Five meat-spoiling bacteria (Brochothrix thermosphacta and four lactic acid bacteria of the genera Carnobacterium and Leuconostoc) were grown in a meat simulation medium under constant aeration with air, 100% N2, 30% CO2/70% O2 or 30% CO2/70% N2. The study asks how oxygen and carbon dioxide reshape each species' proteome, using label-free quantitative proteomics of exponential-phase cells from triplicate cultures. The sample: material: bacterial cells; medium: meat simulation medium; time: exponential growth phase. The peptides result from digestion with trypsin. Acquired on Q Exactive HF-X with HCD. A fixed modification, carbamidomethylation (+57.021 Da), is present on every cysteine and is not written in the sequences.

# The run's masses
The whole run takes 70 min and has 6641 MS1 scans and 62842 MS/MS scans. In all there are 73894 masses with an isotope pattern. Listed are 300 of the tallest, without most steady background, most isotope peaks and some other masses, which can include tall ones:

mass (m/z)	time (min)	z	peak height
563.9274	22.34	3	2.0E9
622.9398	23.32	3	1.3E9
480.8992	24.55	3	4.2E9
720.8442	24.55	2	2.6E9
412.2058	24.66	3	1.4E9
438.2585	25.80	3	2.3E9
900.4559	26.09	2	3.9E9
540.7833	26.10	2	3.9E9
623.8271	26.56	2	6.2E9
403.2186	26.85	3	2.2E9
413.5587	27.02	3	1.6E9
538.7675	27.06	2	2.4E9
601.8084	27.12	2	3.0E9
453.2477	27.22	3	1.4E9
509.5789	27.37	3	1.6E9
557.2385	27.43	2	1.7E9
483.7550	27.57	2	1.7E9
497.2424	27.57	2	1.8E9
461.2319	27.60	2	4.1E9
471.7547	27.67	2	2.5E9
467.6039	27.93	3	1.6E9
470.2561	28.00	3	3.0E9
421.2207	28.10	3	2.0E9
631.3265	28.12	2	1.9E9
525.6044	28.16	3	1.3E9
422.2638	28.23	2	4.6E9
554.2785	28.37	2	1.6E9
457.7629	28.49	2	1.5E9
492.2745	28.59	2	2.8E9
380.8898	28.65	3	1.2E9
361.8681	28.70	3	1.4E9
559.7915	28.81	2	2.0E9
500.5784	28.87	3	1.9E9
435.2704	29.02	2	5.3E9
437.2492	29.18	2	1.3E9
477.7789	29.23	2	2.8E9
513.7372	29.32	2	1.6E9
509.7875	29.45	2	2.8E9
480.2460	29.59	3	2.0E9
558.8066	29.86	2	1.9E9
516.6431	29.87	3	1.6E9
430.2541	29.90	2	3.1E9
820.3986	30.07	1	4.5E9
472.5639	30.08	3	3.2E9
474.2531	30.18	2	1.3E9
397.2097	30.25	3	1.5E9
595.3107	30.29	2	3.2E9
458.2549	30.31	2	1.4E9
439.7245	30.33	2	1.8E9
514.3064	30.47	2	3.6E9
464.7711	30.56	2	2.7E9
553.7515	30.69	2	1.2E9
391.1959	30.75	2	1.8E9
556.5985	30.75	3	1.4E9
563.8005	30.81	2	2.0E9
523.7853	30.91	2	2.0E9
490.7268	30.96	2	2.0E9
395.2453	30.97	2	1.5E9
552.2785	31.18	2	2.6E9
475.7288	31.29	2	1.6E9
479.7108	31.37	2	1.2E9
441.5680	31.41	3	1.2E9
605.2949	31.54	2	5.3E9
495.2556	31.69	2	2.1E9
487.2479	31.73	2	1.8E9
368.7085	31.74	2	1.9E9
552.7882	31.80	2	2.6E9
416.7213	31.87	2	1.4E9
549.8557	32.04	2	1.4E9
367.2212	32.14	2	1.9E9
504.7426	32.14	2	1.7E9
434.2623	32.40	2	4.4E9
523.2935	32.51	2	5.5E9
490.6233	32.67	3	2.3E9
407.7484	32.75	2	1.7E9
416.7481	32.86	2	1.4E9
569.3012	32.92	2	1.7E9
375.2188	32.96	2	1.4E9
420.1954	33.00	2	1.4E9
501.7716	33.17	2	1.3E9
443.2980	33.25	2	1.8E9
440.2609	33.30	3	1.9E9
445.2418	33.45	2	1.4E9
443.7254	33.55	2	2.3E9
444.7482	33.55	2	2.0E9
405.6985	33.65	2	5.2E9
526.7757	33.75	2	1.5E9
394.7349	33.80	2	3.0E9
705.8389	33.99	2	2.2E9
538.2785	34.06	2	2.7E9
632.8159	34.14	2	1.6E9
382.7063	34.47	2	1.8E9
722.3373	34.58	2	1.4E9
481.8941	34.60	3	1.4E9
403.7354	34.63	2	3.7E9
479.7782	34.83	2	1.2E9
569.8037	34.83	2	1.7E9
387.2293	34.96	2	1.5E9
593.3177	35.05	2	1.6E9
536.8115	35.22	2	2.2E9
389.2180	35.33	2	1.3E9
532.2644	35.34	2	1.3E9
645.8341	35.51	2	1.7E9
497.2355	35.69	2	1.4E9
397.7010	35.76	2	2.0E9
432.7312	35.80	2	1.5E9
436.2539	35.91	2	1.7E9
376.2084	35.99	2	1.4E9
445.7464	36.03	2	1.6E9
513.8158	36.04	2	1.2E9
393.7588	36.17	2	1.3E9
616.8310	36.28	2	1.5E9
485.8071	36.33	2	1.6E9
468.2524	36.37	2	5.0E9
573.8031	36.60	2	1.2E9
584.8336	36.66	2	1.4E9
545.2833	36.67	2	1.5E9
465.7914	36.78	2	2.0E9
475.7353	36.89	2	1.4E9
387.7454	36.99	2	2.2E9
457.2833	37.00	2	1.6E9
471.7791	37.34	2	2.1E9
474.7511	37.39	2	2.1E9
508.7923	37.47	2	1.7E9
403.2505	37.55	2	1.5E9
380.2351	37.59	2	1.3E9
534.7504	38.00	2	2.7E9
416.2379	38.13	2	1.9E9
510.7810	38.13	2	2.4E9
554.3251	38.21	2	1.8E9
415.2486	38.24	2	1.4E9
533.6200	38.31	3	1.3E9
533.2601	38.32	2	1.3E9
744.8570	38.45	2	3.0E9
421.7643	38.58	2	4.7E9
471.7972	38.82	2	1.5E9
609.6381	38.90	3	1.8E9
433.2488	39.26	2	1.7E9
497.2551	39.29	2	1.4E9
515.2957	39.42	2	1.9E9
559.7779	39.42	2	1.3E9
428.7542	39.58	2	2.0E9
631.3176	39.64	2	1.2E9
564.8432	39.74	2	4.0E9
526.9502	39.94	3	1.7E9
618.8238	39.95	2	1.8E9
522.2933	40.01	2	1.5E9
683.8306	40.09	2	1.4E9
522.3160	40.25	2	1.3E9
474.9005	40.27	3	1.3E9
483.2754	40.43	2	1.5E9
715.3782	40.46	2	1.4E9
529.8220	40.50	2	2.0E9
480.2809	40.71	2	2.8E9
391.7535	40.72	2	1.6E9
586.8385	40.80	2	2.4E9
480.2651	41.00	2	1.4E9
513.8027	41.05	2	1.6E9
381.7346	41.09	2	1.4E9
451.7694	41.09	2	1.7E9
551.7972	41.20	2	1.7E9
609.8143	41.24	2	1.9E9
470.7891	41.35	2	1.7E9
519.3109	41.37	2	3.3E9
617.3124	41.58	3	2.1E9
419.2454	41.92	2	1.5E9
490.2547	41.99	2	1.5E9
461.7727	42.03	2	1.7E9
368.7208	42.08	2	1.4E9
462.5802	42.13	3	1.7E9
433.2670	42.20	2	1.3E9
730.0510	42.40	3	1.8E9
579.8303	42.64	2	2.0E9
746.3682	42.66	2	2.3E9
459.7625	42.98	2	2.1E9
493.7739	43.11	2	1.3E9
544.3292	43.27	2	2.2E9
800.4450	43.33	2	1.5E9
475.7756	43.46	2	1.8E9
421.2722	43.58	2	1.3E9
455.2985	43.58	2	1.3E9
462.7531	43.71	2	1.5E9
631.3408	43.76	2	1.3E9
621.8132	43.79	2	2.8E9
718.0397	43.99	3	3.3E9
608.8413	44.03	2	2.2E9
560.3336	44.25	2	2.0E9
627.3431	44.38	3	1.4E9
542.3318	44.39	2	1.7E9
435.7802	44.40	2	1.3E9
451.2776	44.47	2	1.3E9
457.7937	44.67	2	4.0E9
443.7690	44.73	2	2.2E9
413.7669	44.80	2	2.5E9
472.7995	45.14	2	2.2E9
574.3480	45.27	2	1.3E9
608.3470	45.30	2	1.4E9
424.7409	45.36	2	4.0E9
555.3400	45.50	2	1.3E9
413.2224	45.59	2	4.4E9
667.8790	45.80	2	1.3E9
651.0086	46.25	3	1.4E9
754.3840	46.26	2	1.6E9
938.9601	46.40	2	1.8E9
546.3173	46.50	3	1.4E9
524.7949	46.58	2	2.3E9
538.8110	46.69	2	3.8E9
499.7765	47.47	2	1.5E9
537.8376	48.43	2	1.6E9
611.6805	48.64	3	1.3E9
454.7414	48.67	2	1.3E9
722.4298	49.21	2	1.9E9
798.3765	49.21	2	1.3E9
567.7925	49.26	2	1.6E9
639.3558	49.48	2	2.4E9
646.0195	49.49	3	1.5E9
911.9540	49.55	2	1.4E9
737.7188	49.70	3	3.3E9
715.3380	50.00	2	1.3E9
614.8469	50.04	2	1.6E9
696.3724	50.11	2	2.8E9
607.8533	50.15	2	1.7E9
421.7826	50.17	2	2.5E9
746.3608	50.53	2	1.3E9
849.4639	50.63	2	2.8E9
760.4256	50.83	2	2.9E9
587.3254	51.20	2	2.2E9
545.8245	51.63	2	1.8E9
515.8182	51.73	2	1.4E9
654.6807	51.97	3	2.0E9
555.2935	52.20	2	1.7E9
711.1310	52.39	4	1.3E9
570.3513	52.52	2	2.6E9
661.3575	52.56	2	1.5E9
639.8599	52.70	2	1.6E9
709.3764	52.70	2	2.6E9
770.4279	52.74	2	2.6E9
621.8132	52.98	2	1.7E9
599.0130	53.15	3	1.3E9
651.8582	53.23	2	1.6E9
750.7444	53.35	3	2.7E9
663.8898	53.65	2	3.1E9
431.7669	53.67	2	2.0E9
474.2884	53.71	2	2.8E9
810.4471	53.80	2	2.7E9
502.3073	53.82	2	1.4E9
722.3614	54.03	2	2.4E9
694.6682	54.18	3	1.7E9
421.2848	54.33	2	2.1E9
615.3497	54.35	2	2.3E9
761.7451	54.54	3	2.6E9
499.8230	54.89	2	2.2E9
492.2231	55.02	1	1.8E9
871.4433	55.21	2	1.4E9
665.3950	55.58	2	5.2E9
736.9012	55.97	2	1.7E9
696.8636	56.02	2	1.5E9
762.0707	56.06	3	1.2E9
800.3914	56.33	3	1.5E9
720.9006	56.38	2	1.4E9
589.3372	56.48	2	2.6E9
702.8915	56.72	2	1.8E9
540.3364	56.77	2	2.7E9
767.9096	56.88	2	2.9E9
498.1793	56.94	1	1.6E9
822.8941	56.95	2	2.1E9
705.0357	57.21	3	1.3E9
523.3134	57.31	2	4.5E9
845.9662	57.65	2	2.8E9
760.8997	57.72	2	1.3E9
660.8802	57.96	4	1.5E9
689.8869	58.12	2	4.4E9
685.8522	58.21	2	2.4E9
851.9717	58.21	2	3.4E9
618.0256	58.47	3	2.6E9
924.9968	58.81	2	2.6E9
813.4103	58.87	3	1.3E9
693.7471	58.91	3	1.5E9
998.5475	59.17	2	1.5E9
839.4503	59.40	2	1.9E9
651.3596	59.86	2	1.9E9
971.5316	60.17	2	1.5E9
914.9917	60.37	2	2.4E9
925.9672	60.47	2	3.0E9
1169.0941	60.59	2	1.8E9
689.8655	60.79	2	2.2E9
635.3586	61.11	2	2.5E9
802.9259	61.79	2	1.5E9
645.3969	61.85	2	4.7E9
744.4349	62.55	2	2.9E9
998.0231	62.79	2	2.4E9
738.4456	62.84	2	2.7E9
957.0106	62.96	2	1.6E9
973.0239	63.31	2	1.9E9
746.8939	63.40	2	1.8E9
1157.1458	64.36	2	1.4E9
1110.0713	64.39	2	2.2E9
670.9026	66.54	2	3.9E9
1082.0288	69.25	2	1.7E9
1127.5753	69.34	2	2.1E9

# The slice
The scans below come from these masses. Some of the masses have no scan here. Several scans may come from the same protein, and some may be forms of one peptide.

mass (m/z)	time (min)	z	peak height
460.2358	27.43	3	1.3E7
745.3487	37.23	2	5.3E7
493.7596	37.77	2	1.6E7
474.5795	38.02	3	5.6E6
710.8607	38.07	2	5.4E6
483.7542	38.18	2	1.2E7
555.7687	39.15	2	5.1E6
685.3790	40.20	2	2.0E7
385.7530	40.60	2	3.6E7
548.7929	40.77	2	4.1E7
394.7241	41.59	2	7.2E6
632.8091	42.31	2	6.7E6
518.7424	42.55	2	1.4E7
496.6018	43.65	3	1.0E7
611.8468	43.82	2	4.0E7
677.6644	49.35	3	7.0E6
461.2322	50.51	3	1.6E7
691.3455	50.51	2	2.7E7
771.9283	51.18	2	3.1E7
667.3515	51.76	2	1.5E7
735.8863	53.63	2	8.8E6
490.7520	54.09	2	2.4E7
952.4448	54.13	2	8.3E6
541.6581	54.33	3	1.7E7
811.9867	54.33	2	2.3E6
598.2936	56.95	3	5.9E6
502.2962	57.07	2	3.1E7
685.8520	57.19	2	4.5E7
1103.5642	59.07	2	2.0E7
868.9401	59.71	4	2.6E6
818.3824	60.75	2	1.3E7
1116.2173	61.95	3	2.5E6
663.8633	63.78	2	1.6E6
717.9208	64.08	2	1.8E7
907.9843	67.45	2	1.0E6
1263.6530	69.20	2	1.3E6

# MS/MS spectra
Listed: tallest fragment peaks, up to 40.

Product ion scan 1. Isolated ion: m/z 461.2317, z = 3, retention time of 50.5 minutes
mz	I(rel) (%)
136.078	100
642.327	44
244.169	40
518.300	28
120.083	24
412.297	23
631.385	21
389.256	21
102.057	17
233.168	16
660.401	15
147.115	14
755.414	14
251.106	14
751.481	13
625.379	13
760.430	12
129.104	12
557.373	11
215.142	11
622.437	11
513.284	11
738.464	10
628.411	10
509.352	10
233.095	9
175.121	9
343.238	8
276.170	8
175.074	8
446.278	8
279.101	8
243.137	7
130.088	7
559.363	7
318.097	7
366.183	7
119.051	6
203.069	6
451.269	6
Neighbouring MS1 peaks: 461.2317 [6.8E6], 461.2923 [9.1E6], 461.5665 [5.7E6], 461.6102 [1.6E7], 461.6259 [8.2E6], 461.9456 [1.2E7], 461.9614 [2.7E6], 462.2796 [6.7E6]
Assigned peaks: 147.115 (y1 +K), 625.379 (y5), 738.464 (y6 +I), 451.269 (y7++ +Y), 279.101 (b2 +YD), 129.104 (y1-H2O), 130.088 (y1-NH3), 251.106 (a2), 318.097 (internal DSD), 366.183 (internal IDH), 136.078 (imm(Y))
Plausible peptides:
- YDSDYIDHLLK | almost certain, 99%
Source protein: NAD(P)H-dependent oxidoreductase (RAK27_10800, A0AAW9K641)
Probable co-eluting peptide: KVIAPLELELTR (3+, m/z 461.29): 175.121 (y1), 276.170 (y2), 389.256 (y3), 412.297 (b4), 509.352 (b5), 518.300 (y4), 622.437 (b6), 631.385 (y5), 751.481 (b7), 760.430 (y6)

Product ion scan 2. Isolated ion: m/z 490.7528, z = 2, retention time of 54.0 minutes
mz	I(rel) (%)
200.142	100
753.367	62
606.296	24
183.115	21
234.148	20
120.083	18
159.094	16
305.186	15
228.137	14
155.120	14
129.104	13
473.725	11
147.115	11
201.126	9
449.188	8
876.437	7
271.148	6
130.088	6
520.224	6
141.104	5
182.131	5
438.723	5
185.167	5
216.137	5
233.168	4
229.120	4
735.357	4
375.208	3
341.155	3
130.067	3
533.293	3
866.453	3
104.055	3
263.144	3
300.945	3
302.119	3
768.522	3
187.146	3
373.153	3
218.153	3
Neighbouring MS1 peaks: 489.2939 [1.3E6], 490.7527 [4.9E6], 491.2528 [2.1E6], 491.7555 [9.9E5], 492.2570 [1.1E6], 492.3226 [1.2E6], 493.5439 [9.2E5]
Assigned peaks: 147.115 (y1 +K), 234.148 (y2 +S), 305.186 (y3 +A), 606.296 (y5 +DW), 753.367 (y6 +F), 866.453 (y7 +L), 228.137 (b2 +NL), 375.208 (b3 +F), 129.104 (y1-H2O), 130.088 (y1-NH3), 216.137 (y2-H2O), 735.357 (y6-H2O), 200.142 (a2), 302.119 (internal DW), 373.153 (internal DWA), 449.188 (internal FDW), 520.224 (internal FDWA), 120.083 (imm(F)), 159.094 (imm(W))
Plausible peptides:
- NLFDWASK | highly likely, 90%
Source protein: NAD(P)H-dependent oxidoreductase (RAK27_10800, A0AAW9K641)

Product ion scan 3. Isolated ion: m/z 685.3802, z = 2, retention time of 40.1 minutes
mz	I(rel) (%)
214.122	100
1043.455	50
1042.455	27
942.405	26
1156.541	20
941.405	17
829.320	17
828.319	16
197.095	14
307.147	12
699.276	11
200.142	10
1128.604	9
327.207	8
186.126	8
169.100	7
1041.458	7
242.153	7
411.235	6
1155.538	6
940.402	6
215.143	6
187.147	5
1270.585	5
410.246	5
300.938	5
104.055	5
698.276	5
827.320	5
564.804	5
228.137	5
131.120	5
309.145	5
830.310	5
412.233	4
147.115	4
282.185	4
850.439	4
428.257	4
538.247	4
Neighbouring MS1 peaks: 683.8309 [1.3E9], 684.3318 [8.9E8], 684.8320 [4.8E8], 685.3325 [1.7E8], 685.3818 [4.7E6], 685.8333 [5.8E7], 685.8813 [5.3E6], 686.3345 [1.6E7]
Assigned peaks: no ion series assigned
Plausible peptides: none found

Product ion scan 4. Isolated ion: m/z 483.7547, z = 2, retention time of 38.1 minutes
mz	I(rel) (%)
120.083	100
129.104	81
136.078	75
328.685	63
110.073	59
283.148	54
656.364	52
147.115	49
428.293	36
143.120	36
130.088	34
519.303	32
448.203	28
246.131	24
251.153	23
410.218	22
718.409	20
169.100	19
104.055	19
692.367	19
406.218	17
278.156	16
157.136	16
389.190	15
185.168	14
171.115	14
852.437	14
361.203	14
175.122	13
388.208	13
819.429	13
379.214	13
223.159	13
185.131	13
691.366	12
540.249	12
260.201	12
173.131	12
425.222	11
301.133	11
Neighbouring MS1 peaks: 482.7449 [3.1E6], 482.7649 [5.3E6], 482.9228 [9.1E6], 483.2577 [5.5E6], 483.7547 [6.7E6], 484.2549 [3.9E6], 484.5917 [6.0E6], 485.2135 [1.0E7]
Assigned peaks: 147.115 (y1 +K), 278.156 (y2 +M), 406.218 (y3 +Q), 519.303 (y4 +L), 656.364 (y5 +H), 328.685 (y5++), 819.429 (y6 +Y), 410.218 (y6++), 448.203 (b3 +FYH), 129.104 (y1-H2O), 130.088 (y1-NH3), 388.208 (y3-H2O), 389.190 (y3-NH3), 283.148 (a2), 223.159 (internal HL-CO), 251.153 (internal HL), 301.133 (internal YH), 379.214 (internal HLQ), 104.055 (imm(M)), 110.073 (imm(H)), 120.083 (imm(F)), 136.078 (imm(Y))
Plausible peptides:
- FYHLQMK | almost certain, 99%
Source protein: Zn-finger containing protein (RAK27_10510, A0AAW9JZP6)

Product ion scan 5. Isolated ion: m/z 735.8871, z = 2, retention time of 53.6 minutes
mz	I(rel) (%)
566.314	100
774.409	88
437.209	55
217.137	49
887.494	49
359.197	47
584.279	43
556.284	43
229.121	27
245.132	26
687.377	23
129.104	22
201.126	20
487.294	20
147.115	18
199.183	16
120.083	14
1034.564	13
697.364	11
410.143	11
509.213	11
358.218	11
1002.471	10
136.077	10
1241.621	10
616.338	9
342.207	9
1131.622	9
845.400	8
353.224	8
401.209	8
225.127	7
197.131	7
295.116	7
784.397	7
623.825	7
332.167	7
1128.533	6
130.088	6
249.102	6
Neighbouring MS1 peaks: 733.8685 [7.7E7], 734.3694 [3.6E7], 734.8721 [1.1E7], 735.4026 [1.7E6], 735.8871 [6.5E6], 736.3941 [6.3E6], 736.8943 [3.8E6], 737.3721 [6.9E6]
Assigned peaks: 147.115 (y1 +K), 359.197 (y3 +PD), 487.294 (y4 +K), 616.338 (y5 +E), 687.377 (y6 +A), 774.409 (y7 +S), 887.494 (y8 +L), 1034.564 (y9 +F), 1131.622 (y10 +P), 566.314 (y10++), 623.825 (y11++ +D), 225.127 (b2 +[Gln->pyro-Glu]-QL), 437.209 (b4 +DP), 584.279 (b5 +F), 697.364 (b6 +L), 784.397 (b7 +S), 129.104 (y1-H2O), 130.088 (y1-NH3), 197.131 (a2), 556.284 (a5), 201.126 (internal LS), 217.137 (internal PF-CO), 229.121 (internal LD), 245.132 (internal PF), 358.218 (internal PFL), 401.209 (internal LSAE), 120.083 (imm(F))
Plausible peptides:
- [Gln->pyro-Glu]-QLDPFLSAEKPDK | almost certain, 99%
Source protein: Protein DltD (dltD, A0AAW9K235)

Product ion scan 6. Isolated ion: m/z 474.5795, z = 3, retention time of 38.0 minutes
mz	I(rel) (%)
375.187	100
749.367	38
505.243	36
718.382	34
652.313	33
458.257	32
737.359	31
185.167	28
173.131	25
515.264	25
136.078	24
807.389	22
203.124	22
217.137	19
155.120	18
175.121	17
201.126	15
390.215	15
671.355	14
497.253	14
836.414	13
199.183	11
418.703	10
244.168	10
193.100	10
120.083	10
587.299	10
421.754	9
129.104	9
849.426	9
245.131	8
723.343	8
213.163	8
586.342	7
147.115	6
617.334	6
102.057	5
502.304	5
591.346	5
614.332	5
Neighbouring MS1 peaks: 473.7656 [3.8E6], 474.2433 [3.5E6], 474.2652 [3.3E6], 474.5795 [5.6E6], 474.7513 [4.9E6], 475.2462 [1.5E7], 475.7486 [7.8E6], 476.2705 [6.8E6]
Assigned peaks: 175.121 (y1 +R), 458.257 (y3 +PW), 587.299 (y4 +E), 807.389 (y6 +GY), 497.253 (y8++ +SV), 515.264 (b5), 614.332 (b6 +V), 671.355 (b7 +G), 586.342 (a6), 102.057 (imm(E)), 136.078 (imm(Y))
Plausible peptides:
- RSPSSVGYEPWR selected as M+1 | almost certain, 99%
Source protein: NAD(P)H-dependent oxidoreductase (RAK27_10800, A0AAW9K641)

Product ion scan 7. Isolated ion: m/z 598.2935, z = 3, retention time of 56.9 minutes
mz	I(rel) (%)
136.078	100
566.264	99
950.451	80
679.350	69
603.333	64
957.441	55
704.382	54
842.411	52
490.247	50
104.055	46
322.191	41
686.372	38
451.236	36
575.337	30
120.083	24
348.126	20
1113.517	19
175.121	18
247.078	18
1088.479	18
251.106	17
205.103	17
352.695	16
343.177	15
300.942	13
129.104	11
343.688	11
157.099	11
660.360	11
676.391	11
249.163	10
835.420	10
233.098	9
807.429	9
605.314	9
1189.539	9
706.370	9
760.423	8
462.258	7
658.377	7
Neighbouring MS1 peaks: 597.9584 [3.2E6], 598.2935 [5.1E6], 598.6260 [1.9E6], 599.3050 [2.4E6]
Assigned peaks: 175.121 (y1 +R), 322.191 (y2 +F), 451.236 (y3 +E), 566.264 (y4 +D), 679.350 (y5 +L), 842.411 (y6 +Y), 957.441 (y7 +D), 1088.479 (y8 +M), 1189.539 (y9 +T), 343.177 (b3 +RGE), 490.247 (b4 +F), 603.333 (b5 +I), 704.382 (b6 +T), 352.695 (b6++), 835.420 (b7 +M), 950.451 (b8 +D), 1113.517 (b9 +Y), 686.372 (b6-H2O), 343.688 (b6-H2O++), 575.337 (a5), 807.429 (a7), 205.103 (internal TM-CO), 233.098 (internal TM), 247.078 (internal MD), 348.126 (internal TMD), 104.055 (imm(M)), 120.083 (imm(F)), 136.078 (imm(Y))
Plausible peptides:
- RGEFITMDYLDEFR selected as M+1 | almost certain, 99%
Source protein: Elongation factor 4 (lepA, A0AAW9K4C0)

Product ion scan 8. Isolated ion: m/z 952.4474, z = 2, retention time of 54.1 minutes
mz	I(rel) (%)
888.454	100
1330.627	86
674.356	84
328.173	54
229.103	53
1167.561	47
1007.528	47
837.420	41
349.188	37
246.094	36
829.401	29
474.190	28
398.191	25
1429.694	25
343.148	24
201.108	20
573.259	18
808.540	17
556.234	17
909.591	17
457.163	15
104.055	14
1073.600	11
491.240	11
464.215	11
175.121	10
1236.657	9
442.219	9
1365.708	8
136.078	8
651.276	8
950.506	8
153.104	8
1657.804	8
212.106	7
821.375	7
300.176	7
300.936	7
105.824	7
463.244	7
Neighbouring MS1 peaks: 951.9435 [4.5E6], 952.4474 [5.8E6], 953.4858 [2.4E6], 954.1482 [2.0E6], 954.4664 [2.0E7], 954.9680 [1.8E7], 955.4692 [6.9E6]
Assigned peaks: 175.121 (y1 +R), 349.188 (y3 +SS), 464.215 (y4 +D), 674.356 (y6 +PI), 837.420 (y7 +Y), 950.506 (y8 +L), 1007.528 (y9 +G), 1167.561 (y10 +C), 1330.627 (y11 +Y), 1429.694 (y12 +V), 1657.804 (y14 +PM), 829.401 (y14++), 246.094 (b2 +MN), 343.148 (b3 +P), 474.190 (b4 +M), 573.259 (b5 +V), 457.163 (b4-NH3), 556.234 (b5-NH3), 201.108 (internal PM-CO), 212.106 (internal NP), 229.103 (internal PM), 328.173 (internal PMV), 442.219 (internal NPMV), 491.240 (internal PMVY), 104.055 (imm(M)), 136.078 (imm(Y))
Plausible peptides:
- MNPMVYCGLYPIDSSR selected as M+1 | almost certain, 99%
Source protein: Elongation factor 4 (lepA, A0AAW9K4C0)

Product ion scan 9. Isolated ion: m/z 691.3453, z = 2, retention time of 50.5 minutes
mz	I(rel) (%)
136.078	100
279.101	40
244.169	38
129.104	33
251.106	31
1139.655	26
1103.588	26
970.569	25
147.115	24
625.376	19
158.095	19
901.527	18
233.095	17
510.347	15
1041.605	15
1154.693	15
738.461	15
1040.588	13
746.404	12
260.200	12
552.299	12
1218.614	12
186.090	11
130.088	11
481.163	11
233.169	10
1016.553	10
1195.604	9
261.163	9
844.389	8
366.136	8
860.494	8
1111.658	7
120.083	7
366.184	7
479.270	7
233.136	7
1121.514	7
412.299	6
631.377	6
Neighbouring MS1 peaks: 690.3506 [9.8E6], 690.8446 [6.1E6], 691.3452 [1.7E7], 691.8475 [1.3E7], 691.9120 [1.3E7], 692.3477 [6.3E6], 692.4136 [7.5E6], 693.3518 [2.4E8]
Same neutral mass as scan 1, in a different charge state and at about the same time. The peaks in common include that scan's b2, y1, y5 and y6.
Assigned peaks: 147.115 (y1 +K), 260.200 (y2 +L), 510.347 (y4 +HL), 625.376 (y5 +D), 738.461 (y6 +I), 901.527 (y7 +Y), 1016.553 (y8 +D), 1103.588 (y9 +S), 552.299 (y9++), 1218.614 (y10 +D), 279.101 (b2 +YD), 366.136 (b3 +S), 481.163 (b4 +D), 129.104 (y1-H2O), 130.088 (y1-NH3), 251.106 (a2), 366.184 (internal IDH), 479.270 (internal IDHL), 136.078 (imm(Y))
Plausible peptides:
- YDSDYIDHLLK | almost certain, 99%
Source protein: NAD(P)H-dependent oxidoreductase (RAK27_10800, A0AAW9K641)
Probable co-eluting peptide: KVIAPLELELTR (2+, m/z 691.43): 412.299 (b4), 970.569 (y8), 1041.605 (y9), 1154.693 (y10)

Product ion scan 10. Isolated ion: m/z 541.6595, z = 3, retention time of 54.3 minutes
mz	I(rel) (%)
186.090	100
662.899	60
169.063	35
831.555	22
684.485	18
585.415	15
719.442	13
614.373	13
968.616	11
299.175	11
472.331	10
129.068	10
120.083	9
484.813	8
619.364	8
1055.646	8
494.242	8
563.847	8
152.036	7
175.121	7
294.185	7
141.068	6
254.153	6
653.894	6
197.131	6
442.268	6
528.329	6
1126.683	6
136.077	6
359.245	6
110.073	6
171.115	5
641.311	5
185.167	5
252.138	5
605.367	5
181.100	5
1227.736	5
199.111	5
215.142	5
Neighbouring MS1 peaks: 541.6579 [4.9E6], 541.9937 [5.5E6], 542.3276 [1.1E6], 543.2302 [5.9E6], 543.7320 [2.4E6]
Assigned peaks: 175.121 (y1 +R), 359.245 (y3 +LA), 472.331 (y4 +I), 585.415 (y5 +I), 684.485 (y6 +V), 831.555 (y7 +F), 968.616 (y8 +H), 484.813 (y8++), 1055.646 (y9 +S), 528.329 (y9++), 1126.683 (y10 +A), 563.847 (y10++), 1227.736 (y11 +T), 614.373 (y11++), 662.899 (y12++ +P), 442.268 (y12+++), 719.442 (y13++ +L), 186.090 (b2 +GQ), 299.175 (b3 +L), 605.367 (y11-H2O++), 653.894 (y12-H2O++), 169.063 (b2-NH3), 171.115 (internal PT-CO), 181.100 (internal PT-H2O), 199.111 (internal PT), 494.242 (internal PTASH), 641.311 (internal PTASHF), 110.073 (imm(H)), 120.083 (imm(F))
Plausible peptides:
- GQLPTASHFVIILAR | almost certain, 99%
Source protein: NAD(P)H-dependent oxidoreductase (RAK27_10800, A0AAW9K641)

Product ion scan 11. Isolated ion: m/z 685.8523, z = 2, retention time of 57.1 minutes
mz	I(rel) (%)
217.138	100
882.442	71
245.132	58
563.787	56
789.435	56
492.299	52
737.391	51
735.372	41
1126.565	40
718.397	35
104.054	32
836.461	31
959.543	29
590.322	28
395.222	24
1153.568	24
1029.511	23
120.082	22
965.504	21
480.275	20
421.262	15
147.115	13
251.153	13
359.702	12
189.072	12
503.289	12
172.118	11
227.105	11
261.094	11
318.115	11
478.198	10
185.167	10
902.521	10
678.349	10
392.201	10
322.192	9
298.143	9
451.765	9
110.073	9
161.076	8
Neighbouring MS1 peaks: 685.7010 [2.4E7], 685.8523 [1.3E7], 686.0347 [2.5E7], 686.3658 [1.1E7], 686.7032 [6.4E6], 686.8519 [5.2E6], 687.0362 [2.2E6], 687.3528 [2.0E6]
Assigned peaks: 678.349 (y6), 735.372 (y7 +G), 882.442 (y8 +F), 1029.511 (y9 +F), 1126.565 (y10 +P), 563.787 (y10++), 245.132 (b2 +MI), 217.138 (a2), 392.201 (internal PFF), 104.054 (imm(M)), 120.082 (imm(F))
Plausible peptides:
- MIPFFGSSELSR | highly likely, 90%
Source protein: Protein DltD (dltD, A0AAW9K235)
Probable co-eluting peptide: HLAVAPEALGMEVFSDQIK (3+, m/z 685.70): 147.115 (y1), 251.153 (b2), 322.192 (b3), 421.262 (b4), 492.299 (b5), 503.289 (y4), 590.322 (y5), 718.397 (b7), 737.391 (y6), 789.435 (b8), 836.461 (y7), 902.521 (b9), 959.543 (b10), 965.504 (y8), 1153.568 (y10)

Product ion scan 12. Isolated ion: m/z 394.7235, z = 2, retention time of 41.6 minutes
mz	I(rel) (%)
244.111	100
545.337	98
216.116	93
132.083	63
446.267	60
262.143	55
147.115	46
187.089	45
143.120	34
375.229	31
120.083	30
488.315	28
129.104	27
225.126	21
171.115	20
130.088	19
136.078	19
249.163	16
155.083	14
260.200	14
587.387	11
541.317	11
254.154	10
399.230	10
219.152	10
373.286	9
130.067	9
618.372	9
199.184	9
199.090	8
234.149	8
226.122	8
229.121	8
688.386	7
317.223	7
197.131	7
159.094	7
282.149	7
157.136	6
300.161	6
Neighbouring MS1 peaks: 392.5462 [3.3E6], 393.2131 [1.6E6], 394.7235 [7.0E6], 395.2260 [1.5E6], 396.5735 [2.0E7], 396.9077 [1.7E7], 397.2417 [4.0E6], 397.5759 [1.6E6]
Assigned peaks: 147.115 (y1 +K), 262.143 (y2 +D), 375.229 (y3 +L), 446.267 (y4 +A), 545.337 (y5 +V), 244.111 (b2 +GW), 129.104 (y1-H2O), 130.088 (y1-NH3), 216.116 (a2), 143.120 (internal VA-CO), 171.115 (internal VA), 229.121 (internal LD), 300.161 (internal ALD), 399.230 (internal VALD), 159.094 (imm(W))
Plausible peptides:
- GWVALDK | almost certain, 99%
Source protein: Protein DltD (dltD, A0AAW9K235)

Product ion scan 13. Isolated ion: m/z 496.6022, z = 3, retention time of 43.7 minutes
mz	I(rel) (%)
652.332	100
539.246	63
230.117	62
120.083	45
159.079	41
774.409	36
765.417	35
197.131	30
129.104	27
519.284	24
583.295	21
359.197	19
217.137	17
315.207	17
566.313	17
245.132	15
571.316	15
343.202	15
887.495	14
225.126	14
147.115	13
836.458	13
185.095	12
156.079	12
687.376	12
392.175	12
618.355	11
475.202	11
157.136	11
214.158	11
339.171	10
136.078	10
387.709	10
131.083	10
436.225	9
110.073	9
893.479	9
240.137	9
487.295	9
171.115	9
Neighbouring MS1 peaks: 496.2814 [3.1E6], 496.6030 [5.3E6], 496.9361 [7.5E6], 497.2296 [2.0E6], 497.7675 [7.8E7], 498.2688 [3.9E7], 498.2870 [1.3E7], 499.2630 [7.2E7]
Against scan 5, the neutral mass is about 17.03 Da heavier. The peaks in common include scan 5's y1, y3, y4, y6, y7, y8 and y10++.
Assigned peaks: 147.115 (y1 +K), 359.197 (y3 +PD), 487.295 (y4 +K), 687.376 (y6 +AE), 774.409 (y7 +S), 387.709 (y7++), 887.495 (y8 +L), 566.313 (y10++ +PF), 129.104 (y1-H2O), 225.126 (b2-NH3), 339.171 (b3-H2O), 436.225 (b4-H2O), 583.295 (b5-H2O), 214.158 (a2), 120.083 (imm(F))
Plausible peptides:
- QLDPFLSAEKPDK | almost certain, 99%
Source protein: Protein DltD (dltD, A0AAW9K235)

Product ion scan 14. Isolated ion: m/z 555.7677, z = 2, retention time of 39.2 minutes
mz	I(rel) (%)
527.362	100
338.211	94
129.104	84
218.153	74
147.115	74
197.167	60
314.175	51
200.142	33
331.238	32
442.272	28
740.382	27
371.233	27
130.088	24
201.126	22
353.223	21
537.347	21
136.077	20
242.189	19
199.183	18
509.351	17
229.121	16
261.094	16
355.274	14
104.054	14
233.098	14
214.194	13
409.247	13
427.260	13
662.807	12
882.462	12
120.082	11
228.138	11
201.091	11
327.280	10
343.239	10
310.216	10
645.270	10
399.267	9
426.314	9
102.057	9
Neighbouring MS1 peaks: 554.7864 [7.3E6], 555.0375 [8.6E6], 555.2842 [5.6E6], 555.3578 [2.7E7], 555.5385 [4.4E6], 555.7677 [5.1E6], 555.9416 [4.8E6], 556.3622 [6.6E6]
Assigned peaks: 147.115 (y1 +K), 261.094 (b2 +ME), 130.088 (y1-NH3), 233.098 (a2), 104.054 (imm(M))
Plausible peptides:
- MEIM[Oxidation]LNSEK | highly likely, 90%
Source protein: Elongation factor 4 (lepA, A0AAW9K4C0)

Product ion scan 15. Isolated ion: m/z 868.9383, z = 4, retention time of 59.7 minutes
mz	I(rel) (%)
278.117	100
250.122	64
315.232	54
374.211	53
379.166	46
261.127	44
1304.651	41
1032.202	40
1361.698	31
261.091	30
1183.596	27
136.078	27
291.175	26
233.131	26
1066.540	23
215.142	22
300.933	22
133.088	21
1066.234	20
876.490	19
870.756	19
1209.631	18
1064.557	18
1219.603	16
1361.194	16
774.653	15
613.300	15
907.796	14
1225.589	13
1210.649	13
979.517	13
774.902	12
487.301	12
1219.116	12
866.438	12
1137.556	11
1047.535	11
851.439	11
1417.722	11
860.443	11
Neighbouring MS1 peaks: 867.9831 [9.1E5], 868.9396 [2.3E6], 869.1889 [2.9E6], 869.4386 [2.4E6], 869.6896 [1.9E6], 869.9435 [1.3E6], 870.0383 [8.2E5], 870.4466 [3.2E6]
Assigned peaks: 876.490 (y8), 1064.557 (y10 +GM), 1047.535 (y19++), 1183.596 (y22++ +GSQ), 1219.116 (y23++ +A), 1304.651 (y25++ +GN), 1361.194 (y26++ +I), 907.796 (y26+++), 1417.722 (y27++ +L), 1032.202 (y29+++ +PY), 278.117 (b2 +NY), 379.166 (b3 +T), 261.091 (b2-NH3), 1066.540 (b20-NH3++), 250.122 (a2), 215.142 (internal LT), 233.131 (internal PY-CO), 261.127 (internal PY), 374.211 (internal PYL), 487.301 (internal PYLI), 136.078 (imm(Y)), 1361.698 (y26++ isotope)
Plausible peptides:
- NYTPYLIGNAGSQSLTHFLAMEGMGESLTNKK | highly likely, 90%
Source protein: Protein DltD (dltD, A0AAW9K235)

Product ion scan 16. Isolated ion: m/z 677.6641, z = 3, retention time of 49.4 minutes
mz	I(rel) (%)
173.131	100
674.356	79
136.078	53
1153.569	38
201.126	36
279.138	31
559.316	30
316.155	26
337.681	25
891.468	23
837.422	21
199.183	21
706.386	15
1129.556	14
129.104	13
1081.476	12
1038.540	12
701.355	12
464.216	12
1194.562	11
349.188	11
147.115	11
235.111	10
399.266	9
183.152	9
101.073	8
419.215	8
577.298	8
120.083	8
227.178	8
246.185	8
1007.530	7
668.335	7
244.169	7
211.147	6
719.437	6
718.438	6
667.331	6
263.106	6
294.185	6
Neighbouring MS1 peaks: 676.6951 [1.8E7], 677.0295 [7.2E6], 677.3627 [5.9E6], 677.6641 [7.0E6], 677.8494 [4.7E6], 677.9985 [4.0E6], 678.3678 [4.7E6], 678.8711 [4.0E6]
Assigned peaks: 349.188 (y3 +SSR), 464.216 (y4 +D), 577.298 (y5 +I), 674.356 (y6 +P), 337.681 (y6++), 837.422 (y7 +Y), 419.215 (y7++), 1007.530 (y9 +GL), 701.355 (b6), 1081.476 (b9 +YCG), 1194.562 (b10 +L), 136.078 (imm(Y))
Plausible peptides:
- KMNPMVYCGLYPIDSSR | almost certain, 99%
Source protein: Elongation factor 4 (lepA, A0AAW9K4C0)
Probable co-eluting peptide: TVDFGQFPTDVK (2+, m/z 677.35): 147.115 (y1), 201.126 (b2), 246.185 (y2), 316.155 (b3), 559.316 (y5), 706.386 (y6), 891.468 (y8), 1038.540 (y9), 1153.569 (y10)

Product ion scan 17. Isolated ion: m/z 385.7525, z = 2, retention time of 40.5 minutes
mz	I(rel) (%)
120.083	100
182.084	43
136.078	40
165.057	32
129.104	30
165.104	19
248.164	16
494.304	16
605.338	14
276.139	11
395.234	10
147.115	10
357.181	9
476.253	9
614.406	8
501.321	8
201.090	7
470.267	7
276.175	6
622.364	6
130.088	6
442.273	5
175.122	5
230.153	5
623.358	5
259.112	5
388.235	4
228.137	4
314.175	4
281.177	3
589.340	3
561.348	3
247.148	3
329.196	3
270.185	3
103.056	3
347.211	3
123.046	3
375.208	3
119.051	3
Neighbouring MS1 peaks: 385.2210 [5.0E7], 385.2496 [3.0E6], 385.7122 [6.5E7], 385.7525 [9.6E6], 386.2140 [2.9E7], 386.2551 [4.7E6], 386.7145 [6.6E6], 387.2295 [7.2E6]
Assigned peaks: 175.122 (y1 +R), 388.235 (y3 +NV), 501.321 (y4 +L), 614.406 (y5 +I), 270.185 (b3 +GVI), 129.104 (a2)
Plausible peptides:
- GVILNVR | more likely than not, 65%
- another sequence or form | less likely, 35%
Source protein: Elongation factor 4 (lepA, A0AAW9K4C0), if the peptide is right

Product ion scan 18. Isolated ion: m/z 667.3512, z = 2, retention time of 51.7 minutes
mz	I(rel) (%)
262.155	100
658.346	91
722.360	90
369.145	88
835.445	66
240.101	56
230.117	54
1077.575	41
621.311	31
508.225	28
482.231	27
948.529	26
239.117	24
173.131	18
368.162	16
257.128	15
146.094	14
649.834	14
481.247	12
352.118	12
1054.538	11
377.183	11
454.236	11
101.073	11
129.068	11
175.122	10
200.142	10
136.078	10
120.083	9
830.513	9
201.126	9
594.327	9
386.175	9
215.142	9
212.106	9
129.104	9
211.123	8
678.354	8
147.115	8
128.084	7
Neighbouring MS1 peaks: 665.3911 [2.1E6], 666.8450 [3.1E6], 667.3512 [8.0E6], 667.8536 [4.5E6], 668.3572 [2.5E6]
Assigned peaks: 175.122 (y1 +R), 262.155 (y2 +S), 377.183 (y3 +D), 508.225 (y4 +M), 621.311 (y5 +I), 722.360 (y6 +T), 835.445 (y7 +L), 948.529 (y8 +L), 1077.575 (y9 +E), 257.128 (b2 +QQ), 386.175 (b3 +E), 239.117 (b2-H2O), 240.101 (b2-NH3), 368.162 (b3-H2O), 369.145 (b3-NH3), 481.247 (b4-H2O), 482.231 (b4-NH3), 594.327 (b5-H2O), 1054.538 (b9-H2O), 101.073 (a1), 658.346 (precursor-H2O++), 215.142 (internal LT)
Plausible peptides:
- QQELLTIMDSR | almost certain, 99%
Source protein: NAD(P)H-dependent oxidoreductase (RAK27_10800, A0AAW9K641)

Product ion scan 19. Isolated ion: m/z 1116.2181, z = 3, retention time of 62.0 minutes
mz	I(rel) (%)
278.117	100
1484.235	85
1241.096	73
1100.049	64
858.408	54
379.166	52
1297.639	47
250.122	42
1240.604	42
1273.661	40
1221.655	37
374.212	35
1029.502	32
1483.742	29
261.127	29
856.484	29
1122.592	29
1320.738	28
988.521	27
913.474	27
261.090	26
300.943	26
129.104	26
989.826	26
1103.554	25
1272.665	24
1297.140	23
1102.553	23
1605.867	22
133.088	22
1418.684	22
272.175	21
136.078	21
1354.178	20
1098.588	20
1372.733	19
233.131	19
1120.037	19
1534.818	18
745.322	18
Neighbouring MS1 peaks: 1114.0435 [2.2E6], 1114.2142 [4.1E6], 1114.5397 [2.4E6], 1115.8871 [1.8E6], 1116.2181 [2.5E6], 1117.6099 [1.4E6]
Assigned peaks: 1120.037 (y21++), 1241.096 (y24++ +GNA), 1297.639 (y25++ +I), 1354.178 (y26++ +L), 1484.235 (y28++ +PY), 989.826 (y28+++), 278.117 (b2 +NY), 379.166 (b3 +T), 129.104 (y1-H2O), 261.090 (b2-NH3), 250.122 (a2), 374.212 (internal PYL), 136.078 (imm(Y))
Plausible peptides:
- NYTPYLIGNAGSQSLTHFLAMEGMGESLTN[Deamidated]K selected as M+1 | about even, 45%
- NYTPYLIGNAGSQ[Deamidated]SLTHFLAMEGMGESLTNK selected as M+1 | less likely, 10%
- another sequence or form | about even, 45%
Source protein: Protein DltD (dltD, A0AAW9K235), if the peptide is right

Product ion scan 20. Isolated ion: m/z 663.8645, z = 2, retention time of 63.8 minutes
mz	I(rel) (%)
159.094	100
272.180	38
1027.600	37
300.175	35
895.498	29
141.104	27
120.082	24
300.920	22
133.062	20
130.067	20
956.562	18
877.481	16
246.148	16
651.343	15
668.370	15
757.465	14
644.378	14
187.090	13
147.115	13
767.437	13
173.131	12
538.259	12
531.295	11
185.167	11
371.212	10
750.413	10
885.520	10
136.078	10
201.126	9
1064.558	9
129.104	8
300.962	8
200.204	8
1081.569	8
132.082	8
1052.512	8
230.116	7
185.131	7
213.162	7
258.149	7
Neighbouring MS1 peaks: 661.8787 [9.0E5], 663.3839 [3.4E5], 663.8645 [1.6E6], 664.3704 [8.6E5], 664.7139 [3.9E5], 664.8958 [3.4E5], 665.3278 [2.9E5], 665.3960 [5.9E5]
Assigned peaks: 133.062 (y1 +N), 246.148 (y2 +I), 668.370 (b6), 767.437 (b7 +V), 895.498 (b8 +Q), 1081.569 (b9 +W), 538.259 (b5-NH3), 651.343 (b6-NH3), 750.413 (b7-NH3), 877.481 (b8-H2O), 1064.558 (b9-NH3), 159.094 (imm(W))
Plausible peptides:
- QPLTDIVQWIN | highly likely, 90%
Source protein: NAD(P)H-dependent oxidoreductase (RAK27_10800, A0AAW9K641)

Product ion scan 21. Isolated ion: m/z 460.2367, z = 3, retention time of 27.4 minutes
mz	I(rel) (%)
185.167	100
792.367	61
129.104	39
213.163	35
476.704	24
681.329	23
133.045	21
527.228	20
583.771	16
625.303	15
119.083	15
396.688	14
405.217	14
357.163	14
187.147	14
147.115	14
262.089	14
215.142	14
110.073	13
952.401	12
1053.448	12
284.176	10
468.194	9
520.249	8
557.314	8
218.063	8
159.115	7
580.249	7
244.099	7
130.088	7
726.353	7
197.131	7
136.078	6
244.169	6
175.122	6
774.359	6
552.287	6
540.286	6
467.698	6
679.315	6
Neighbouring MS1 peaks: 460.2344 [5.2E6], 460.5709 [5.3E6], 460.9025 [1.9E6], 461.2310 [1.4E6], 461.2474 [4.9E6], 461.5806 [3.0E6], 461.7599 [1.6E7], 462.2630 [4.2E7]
Assigned peaks: 147.115 (y1 +K), 284.176 (y2 +H), 792.367 (y6), 396.688 (y6++), 952.401 (y7 +C), 476.704 (y7++), 1053.448 (y8 +T), 527.228 (y8++), 583.771 (y9++ +I), 213.163 (b2 +IV), 129.104 (y1-H2O), 130.088 (y1-NH3), 468.194 (y7-NH3++), 185.167 (a2), 187.147 (internal IT-CO), 197.131 (internal IT-H2O), 215.142 (internal IT), 262.089 (internal TC), 110.073 (imm(H)), 133.045 (imm(C(cam)))
Plausible peptides:
- IVITCPNCHHK | almost certain, 99%
Source protein: Zn-finger containing protein (RAK27_10510, A0AAW9JZP6)

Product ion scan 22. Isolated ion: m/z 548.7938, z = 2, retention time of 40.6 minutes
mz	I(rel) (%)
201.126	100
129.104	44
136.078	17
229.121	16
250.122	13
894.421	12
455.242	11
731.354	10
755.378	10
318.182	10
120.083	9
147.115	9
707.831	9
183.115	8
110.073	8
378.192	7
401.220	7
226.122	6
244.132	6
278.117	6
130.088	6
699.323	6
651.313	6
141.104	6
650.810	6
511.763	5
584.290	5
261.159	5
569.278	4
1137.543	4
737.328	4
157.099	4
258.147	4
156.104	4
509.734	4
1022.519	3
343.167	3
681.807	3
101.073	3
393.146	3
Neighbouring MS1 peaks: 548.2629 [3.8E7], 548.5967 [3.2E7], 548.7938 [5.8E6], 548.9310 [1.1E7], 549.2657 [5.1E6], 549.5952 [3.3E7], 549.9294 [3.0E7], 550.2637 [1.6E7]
Assigned peaks: 401.220 (y3 +PER), 755.378 (y7), 378.192 (y7++), 229.121 (b2 +ID), 569.278 (y5-H2O), 201.126 (a2)
Plausible peptides:
- IDLPAADPER | highly likely, 90%
Source protein: Elongation factor 4 (lepA, A0AAW9K4C0)

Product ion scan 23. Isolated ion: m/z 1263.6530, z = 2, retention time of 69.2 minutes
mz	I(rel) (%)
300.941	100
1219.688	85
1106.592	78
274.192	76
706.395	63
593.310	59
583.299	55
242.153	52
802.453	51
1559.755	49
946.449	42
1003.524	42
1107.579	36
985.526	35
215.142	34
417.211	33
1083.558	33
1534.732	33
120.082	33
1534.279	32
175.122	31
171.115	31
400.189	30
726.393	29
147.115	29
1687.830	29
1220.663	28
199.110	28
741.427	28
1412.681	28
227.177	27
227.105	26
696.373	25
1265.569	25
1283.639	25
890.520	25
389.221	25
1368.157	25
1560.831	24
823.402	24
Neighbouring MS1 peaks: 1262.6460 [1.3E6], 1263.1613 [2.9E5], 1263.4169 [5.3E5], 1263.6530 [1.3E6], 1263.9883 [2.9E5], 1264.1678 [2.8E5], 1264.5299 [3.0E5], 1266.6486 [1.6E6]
Assigned peaks: 175.122 (y1 +R), 583.299 (y5), 696.373 (y6 +L), 1083.558 (y10), 1283.639 (y12 +AE), 1412.681 (y13 +E), 1559.755 (y14 +F), 1687.830 (y15 +Q), 242.153 (b2 +LQ), 726.393 (b7), 389.221 (internal LQF), 120.082 (imm(F))
Plausible peptides:
- LQLNDAALQFEAETSQALGFGFR | highly likely, 90%
Source protein: Elongation factor 4 (lepA, A0AAW9K4C0)

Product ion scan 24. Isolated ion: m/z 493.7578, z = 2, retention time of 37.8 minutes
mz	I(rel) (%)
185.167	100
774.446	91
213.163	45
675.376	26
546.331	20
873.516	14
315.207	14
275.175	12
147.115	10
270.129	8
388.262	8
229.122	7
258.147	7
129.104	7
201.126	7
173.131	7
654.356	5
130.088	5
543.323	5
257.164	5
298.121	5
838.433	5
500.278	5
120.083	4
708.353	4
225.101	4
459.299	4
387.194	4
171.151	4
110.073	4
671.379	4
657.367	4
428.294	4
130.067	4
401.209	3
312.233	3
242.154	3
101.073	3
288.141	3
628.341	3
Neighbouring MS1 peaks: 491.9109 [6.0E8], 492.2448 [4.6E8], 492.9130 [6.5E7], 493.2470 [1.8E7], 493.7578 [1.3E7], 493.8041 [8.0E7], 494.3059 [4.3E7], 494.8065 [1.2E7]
Assigned peaks: 147.115 (y1 +K), 315.207 (y3 +PA), 428.294 (y4 +L), 543.323 (y5 +D), 671.379 (y6 +Q), 129.104 (y1-H2O), 130.088 (y1-NH3), 201.126 (y2-NH3), 654.356 (y6-NH3), 298.121 (b2-H2O), 288.141 (a2), 101.073 (imm(Q))
Plausible peptides:
- EWQDLPAK | highly likely, 90%
Source protein: Protein DltD (dltD, A0AAW9K235)
Probable co-eluting peptide: IVVESALQK (2+, m/z 493.80): 213.163 (b2), 275.175 (y2), 312.233 (b3), 388.262 (y3), 459.299 (y4), 546.331 (y5), 675.376 (y6), 774.446 (y7), 873.516 (y8)

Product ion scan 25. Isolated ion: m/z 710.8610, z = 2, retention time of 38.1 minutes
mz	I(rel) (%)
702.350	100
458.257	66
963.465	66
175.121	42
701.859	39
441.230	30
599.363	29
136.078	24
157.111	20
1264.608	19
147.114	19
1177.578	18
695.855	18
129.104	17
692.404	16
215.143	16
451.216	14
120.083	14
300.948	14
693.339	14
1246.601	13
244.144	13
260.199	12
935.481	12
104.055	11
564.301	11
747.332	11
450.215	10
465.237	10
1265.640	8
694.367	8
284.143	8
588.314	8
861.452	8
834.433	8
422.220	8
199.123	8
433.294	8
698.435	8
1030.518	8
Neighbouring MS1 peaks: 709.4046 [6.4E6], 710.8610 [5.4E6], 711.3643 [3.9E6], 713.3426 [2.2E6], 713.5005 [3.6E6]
Assigned peaks: 175.121 (y1 +R), 458.257 (y3 +PW), 1177.578 (y10), 1264.608 (y11 +S), 244.144 (b2 +RS), 963.465 (b9), 1246.601 (b11 +PW), 157.111 (y1-H2O), 441.230 (y3-NH3), 701.859 (precursor-H2O++), 702.350 (precursor-NH3++), 284.143 (internal PW), 136.078 (imm(Y))
Plausible peptides:
- RSPSSVGYEPWR | highly likely, 90%
Source protein: NAD(P)H-dependent oxidoreductase (RAK27_10800, A0AAW9K641)

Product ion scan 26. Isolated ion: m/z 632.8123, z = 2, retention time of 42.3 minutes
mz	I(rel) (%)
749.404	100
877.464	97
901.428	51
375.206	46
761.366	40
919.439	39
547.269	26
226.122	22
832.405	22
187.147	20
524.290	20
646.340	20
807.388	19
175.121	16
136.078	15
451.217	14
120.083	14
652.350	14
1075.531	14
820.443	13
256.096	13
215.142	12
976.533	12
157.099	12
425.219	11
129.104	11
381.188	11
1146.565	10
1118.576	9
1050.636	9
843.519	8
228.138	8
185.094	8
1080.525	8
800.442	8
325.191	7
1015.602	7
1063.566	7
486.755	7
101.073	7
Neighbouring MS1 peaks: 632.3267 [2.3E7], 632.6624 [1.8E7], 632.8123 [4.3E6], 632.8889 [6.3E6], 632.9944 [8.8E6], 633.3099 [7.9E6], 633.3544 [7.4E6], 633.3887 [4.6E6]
Assigned peaks: 175.121 (y1 +R), 807.388 (y6), 1080.525 (y9 +SSV), 185.094 (b2 +SP), 157.099 (a2), 136.078 (imm(Y))
Plausible peptides:
- SPSSVGYEPWR | highly likely, 90%
Source protein: NAD(P)H-dependent oxidoreductase (RAK27_10800, A0AAW9K641)

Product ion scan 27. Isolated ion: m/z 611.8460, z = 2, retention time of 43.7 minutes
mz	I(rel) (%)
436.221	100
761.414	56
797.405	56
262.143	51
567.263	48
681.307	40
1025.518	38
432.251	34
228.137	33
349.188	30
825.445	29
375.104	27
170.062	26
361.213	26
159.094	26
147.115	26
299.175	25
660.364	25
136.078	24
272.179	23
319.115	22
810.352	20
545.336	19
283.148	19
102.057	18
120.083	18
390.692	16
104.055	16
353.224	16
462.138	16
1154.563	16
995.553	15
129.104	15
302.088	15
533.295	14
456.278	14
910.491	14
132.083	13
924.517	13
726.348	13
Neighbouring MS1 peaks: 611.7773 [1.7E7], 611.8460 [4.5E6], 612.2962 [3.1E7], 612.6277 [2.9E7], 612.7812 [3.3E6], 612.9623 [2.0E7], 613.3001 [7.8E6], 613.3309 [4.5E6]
Assigned peaks: 147.115 (y1 +K), 825.445 (y7), 924.517 (y8 +V), 995.553 (y9 +A), 228.137 (b2 +LN), 299.175 (b3 +A), 129.104 (y1-H2O), 102.057 (imm(E)), 136.078 (imm(Y))
Plausible peptides:
- LNAVELTYTAK | highly likely, 90%
Source protein: Elongation factor 4 (lepA, A0AAW9K4C0)

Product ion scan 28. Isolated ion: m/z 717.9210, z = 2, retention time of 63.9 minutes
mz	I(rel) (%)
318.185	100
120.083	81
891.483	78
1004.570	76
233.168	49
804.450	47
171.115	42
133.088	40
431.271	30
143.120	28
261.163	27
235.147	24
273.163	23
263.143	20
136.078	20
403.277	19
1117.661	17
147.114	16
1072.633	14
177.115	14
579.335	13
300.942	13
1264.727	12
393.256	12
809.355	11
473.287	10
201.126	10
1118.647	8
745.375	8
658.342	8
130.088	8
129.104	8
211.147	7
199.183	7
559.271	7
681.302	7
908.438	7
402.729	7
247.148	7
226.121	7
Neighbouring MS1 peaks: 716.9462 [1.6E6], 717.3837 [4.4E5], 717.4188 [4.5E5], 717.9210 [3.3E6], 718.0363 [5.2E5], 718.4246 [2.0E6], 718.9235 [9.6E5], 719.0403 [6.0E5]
Assigned peaks: 147.114 (y1 +K), 393.256 (y3 +FV), 579.335 (y4 +W), 804.450 (y6 +PQ), 402.729 (y6++), 891.483 (y7 +S), 1004.570 (y8 +I), 1117.661 (y9 +I), 1264.727 (y10 +F), 171.115 (b2 +AV), 318.185 (b3 +F), 431.271 (b4 +I), 129.104 (y1-H2O), 130.088 (y1-NH3), 143.120 (a2), 403.277 (a4), 201.126 (internal IS), 226.121 (internal PQ), 233.168 (internal FI-CO), 247.148 (internal VF), 261.163 (internal FI), 559.271 (internal PQWF), 658.342 (internal PQWFV), 120.083 (imm(F))
Plausible peptides:
- AVFIISPQWFVK | almost certain, 99%
Source protein: Protein DltD (dltD, A0AAW9K235)

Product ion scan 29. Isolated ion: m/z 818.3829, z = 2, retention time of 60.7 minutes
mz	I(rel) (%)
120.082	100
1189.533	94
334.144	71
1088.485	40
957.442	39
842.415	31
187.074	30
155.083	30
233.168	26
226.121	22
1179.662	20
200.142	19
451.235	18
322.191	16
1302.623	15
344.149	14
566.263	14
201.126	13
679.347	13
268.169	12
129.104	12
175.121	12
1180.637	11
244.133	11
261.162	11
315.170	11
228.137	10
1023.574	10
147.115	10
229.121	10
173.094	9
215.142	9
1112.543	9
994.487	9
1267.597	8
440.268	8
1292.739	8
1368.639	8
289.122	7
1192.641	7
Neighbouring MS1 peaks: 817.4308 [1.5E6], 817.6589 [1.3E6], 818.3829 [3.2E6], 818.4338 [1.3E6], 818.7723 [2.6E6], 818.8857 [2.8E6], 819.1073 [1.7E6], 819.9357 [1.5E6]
Assigned peaks: 175.121 (y1 +R), 322.191 (y2 +F), 451.235 (y3 +E), 566.263 (y4 +D), 679.347 (y5 +L), 842.415 (y6 +Y), 957.442 (y7 +D), 1088.485 (y8 +M), 1189.533 (y9 +T), 1302.623 (y10 +I), 187.074 (b2 +GE), 334.144 (b3 +F), 201.126 (internal LD-CO), 215.142 (internal IT), 229.121 (internal LD), 233.168 (internal FI-CO), 261.162 (internal FI), 120.082 (imm(F))
Plausible peptides:
- GEFITMDYLDEFR | almost certain, 99%
Source protein: Elongation factor 4 (lepA, A0AAW9K4C0)
Probable co-eluting peptide: ATAAFVGDDELAIGVLNGAIDHGVK (3+, m/z 818.44): 147.115 (y1), 173.094 (b2), 244.133 (b3), 315.170 (b4), 440.268 (y4), 1023.574 (y10), 1179.662 (y12), 1292.739 (y13)

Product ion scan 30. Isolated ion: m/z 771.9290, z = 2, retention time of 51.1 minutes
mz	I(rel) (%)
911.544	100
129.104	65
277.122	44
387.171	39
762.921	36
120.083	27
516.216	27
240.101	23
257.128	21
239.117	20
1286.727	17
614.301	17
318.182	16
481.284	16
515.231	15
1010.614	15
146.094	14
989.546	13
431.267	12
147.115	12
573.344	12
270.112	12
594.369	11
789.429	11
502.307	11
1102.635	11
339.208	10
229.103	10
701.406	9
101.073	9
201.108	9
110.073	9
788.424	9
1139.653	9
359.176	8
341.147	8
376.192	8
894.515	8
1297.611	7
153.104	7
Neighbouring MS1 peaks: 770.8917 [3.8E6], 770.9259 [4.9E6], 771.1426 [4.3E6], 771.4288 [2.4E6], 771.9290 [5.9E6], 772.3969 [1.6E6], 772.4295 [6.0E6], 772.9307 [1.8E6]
Assigned peaks: 147.115 (y1 +K), 318.182 (y3 +GN), 431.267 (y4 +I), 502.307 (y5 +A), 573.344 (y6 +A), 701.406 (y7 +Q), 911.544 (y9 +PI), 1010.614 (y10 +V), 1139.653 (y11 +E), 1286.727 (y12 +F), 257.128 (b2 +QQ), 129.104 (y1-H2O), 894.515 (y9-NH3), 239.117 (b2-H2O), 240.101 (b2-NH3), 387.171 (b3-NH3), 515.231 (b4-H2O), 516.216 (b4-NH3), 614.301 (b5-H2O), 101.073 (a1), 762.921 (precursor-H2O++), 277.122 (internal FE), 339.208 (internal PIQ), 376.192 (internal FEV), 481.284 (internal PIQAA), 594.369 (internal PIQAAI), 120.083 (imm(F))
Plausible peptides:
- QQFEVPIQAAIGNK | almost certain, 98%
Source protein: Elongation factor 4 (lepA, A0AAW9K4C0)

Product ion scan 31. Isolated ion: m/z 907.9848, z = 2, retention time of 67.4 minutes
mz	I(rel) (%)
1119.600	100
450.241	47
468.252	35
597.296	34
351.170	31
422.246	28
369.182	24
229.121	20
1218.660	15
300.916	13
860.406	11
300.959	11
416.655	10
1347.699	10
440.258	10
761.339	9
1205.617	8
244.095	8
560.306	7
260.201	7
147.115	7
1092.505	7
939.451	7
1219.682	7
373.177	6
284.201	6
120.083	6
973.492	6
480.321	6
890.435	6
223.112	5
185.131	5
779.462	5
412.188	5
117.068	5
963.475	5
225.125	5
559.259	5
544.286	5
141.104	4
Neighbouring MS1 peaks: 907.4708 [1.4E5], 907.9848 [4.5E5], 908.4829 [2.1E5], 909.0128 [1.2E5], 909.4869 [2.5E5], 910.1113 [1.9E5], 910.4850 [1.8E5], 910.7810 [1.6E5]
Assigned peaks: 147.115 (y1 +K), 260.201 (y2 +L), 779.462 (y7), 1119.600 (y10 +PQD), 560.306 (y10++), 1218.660 (y11 +V), 1347.699 (y12 +E), 225.125 (b2 +[Gln->pyro-Glu]-QI), 369.182 (b4 +GS), 468.252 (b5 +V), 597.296 (b6 +E), 351.170 (b4-H2O), 450.241 (b5-H2O), 440.258 (a5), 229.121 (internal VE), 244.095 (internal QD), 284.201 (internal AVL), 373.177 (internal GSVE), 412.188 (internal PQDA), 559.259 (internal PQDAF), 120.083 (imm(F))
Plausible peptides:
- [Gln->pyro-Glu]-QIGSVEVPQDAFMAVLK | almost certain, 99%
Source protein: Elongation factor 4 (lepA, A0AAW9K4C0)

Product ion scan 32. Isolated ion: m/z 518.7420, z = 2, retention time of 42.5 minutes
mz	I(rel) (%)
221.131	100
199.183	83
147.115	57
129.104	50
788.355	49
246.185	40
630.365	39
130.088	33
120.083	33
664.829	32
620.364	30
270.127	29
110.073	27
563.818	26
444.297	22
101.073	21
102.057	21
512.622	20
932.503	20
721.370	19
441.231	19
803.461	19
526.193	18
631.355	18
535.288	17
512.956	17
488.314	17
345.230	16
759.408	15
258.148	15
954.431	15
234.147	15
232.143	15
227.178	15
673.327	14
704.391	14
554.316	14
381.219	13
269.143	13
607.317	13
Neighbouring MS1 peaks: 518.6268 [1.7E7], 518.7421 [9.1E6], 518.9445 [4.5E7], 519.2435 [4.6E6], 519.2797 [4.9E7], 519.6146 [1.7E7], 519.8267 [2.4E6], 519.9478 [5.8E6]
Assigned peaks: 147.115 (y1 +K), 234.147 (y2 +S), 381.219 (y3 +F), 673.327 (y5 +YE), 788.355 (y6 +D), 129.104 (y1-H2O), 130.088 (y1-NH3), 221.131 (a2), 102.057 (imm(E)), 120.083 (imm(F))
Plausible peptides:
- TFDYEFSK | almost certain, 99%
Source protein: Protein DltD (dltD, A0AAW9K235)
Probable co-eluting peptide: HVGFIGGQEGEVIGR (3+, m/z 518.95): 232.143 (y2), 345.230 (y3), 441.231 (b4), 444.297 (y4), 554.316 (b5), 630.365 (y6), 759.408 (y7)

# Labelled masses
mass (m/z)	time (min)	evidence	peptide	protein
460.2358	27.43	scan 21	IVITCPNCHHK	Zn-finger containing protein (A0AAW9JZP6)
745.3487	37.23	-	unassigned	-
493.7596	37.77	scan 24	EWQDLPAK	dltD
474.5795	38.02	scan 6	RSPSSVGYEPWR selected as M+1	NAD(P)H-dependent oxidoreductase (A0AAW9K641)
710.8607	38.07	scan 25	RSPSSVGYEPWR	NAD(P)H-dependent oxidoreductase (A0AAW9K641)
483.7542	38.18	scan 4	FYHLQMK	Zn-finger containing protein (A0AAW9JZP6)
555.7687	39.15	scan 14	MEIM[Oxidation]LNSEK	lepA
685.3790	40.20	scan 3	unassigned	-
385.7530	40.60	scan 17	GVILNVR (uncertain)	lepA, if the peptide is right
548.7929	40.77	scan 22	IDLPAADPER	lepA
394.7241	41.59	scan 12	GWVALDK	dltD
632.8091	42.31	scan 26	SPSSVGYEPWR	NAD(P)H-dependent oxidoreductase (A0AAW9K641)
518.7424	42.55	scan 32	TFDYEFSK	dltD
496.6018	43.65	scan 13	QLDPFLSAEKPDK	dltD
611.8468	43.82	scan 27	LNAVELTYTAK	lepA
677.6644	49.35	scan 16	KMNPMVYCGLYPIDSSR	lepA
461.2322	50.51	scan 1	YDSDYIDHLLK	NAD(P)H-dependent oxidoreductase (A0AAW9K641)
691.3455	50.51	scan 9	YDSDYIDHLLK	NAD(P)H-dependent oxidoreductase (A0AAW9K641)
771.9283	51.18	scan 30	QQFEVPIQAAIGNK	lepA
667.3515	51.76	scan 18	QQELLTIMDSR	NAD(P)H-dependent oxidoreductase (A0AAW9K641)
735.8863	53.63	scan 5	[Gln->pyro-Glu]-QLDPFLSAEKPDK	dltD
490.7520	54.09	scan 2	NLFDWASK	NAD(P)H-dependent oxidoreductase (A0AAW9K641)
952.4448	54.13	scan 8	MNPMVYCGLYPIDSSR selected as M+1	lepA
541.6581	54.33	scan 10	GQLPTASHFVIILAR	NAD(P)H-dependent oxidoreductase (A0AAW9K641)
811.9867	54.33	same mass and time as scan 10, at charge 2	GQLPTASHFVIILAR	NAD(P)H-dependent oxidoreductase (A0AAW9K641)
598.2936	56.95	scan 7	RGEFITMDYLDEFR selected as M+1	lepA
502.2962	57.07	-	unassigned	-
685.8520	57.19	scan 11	MIPFFGSSELSR	dltD
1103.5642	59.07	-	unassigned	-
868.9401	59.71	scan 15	NYTPYLIGNAGSQSLTHFLAMEGMGESLTNKK	dltD
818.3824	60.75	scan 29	GEFITMDYLDEFR	lepA
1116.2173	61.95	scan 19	NYTPYLIGNAGSQSLTHFLAMEGMGESLTN[Deamidated]K selected as M+1 (only a guess)	dltD, if the peptide is right
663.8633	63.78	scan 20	QPLTDIVQWIN	NAD(P)H-dependent oxidoreductase (A0AAW9K641)
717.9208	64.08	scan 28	AVFIISPQWFVK	dltD
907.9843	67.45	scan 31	[Gln->pyro-Glu]-QIGSVEVPQDAFMAVLK	lepA
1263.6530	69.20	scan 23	LQLNDAALQFEAETSQALGFGFR	lepA

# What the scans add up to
- Scans 1, 2, 6, 9, 10, 18, 20, 25 and 26: 7 peptides of NAD(P)H-dependent oxidoreductase (RAK27_10800, A0AAW9K641). These scans cover residues 7-17, 43-54, 76-90, 95-105, 138-145 and 213-223 of its 223 residues.
- Scans 4 and 21: 2 peptides of Zn-finger containing protein (RAK27_10510, A0AAW9JZP6). These scans cover residues 88-94 and 123-133 of its 138 residues.
- Scans 5, 11, 12, 13, 15, 24, 28 and 32: 7 peptides of Protein DltD (dltD, A0AAW9K235). These scans cover residues 66-77, 93-136, 290-297, 379-398 and 411-418 of its 423 residues. Scan 19 may belong here too.
- Scans 7, 8, 14, 16, 22, 23, 27, 29, 30 and 31: 10 peptides of Elongation factor 4 (lepA, A0AAW9K4C0). These scans cover residues 65-75, 142-151, 299-315, 326-348, 435-448, 493-501, 532-545 and 587-603 of its 611 residues. Scan 17 may belong here too.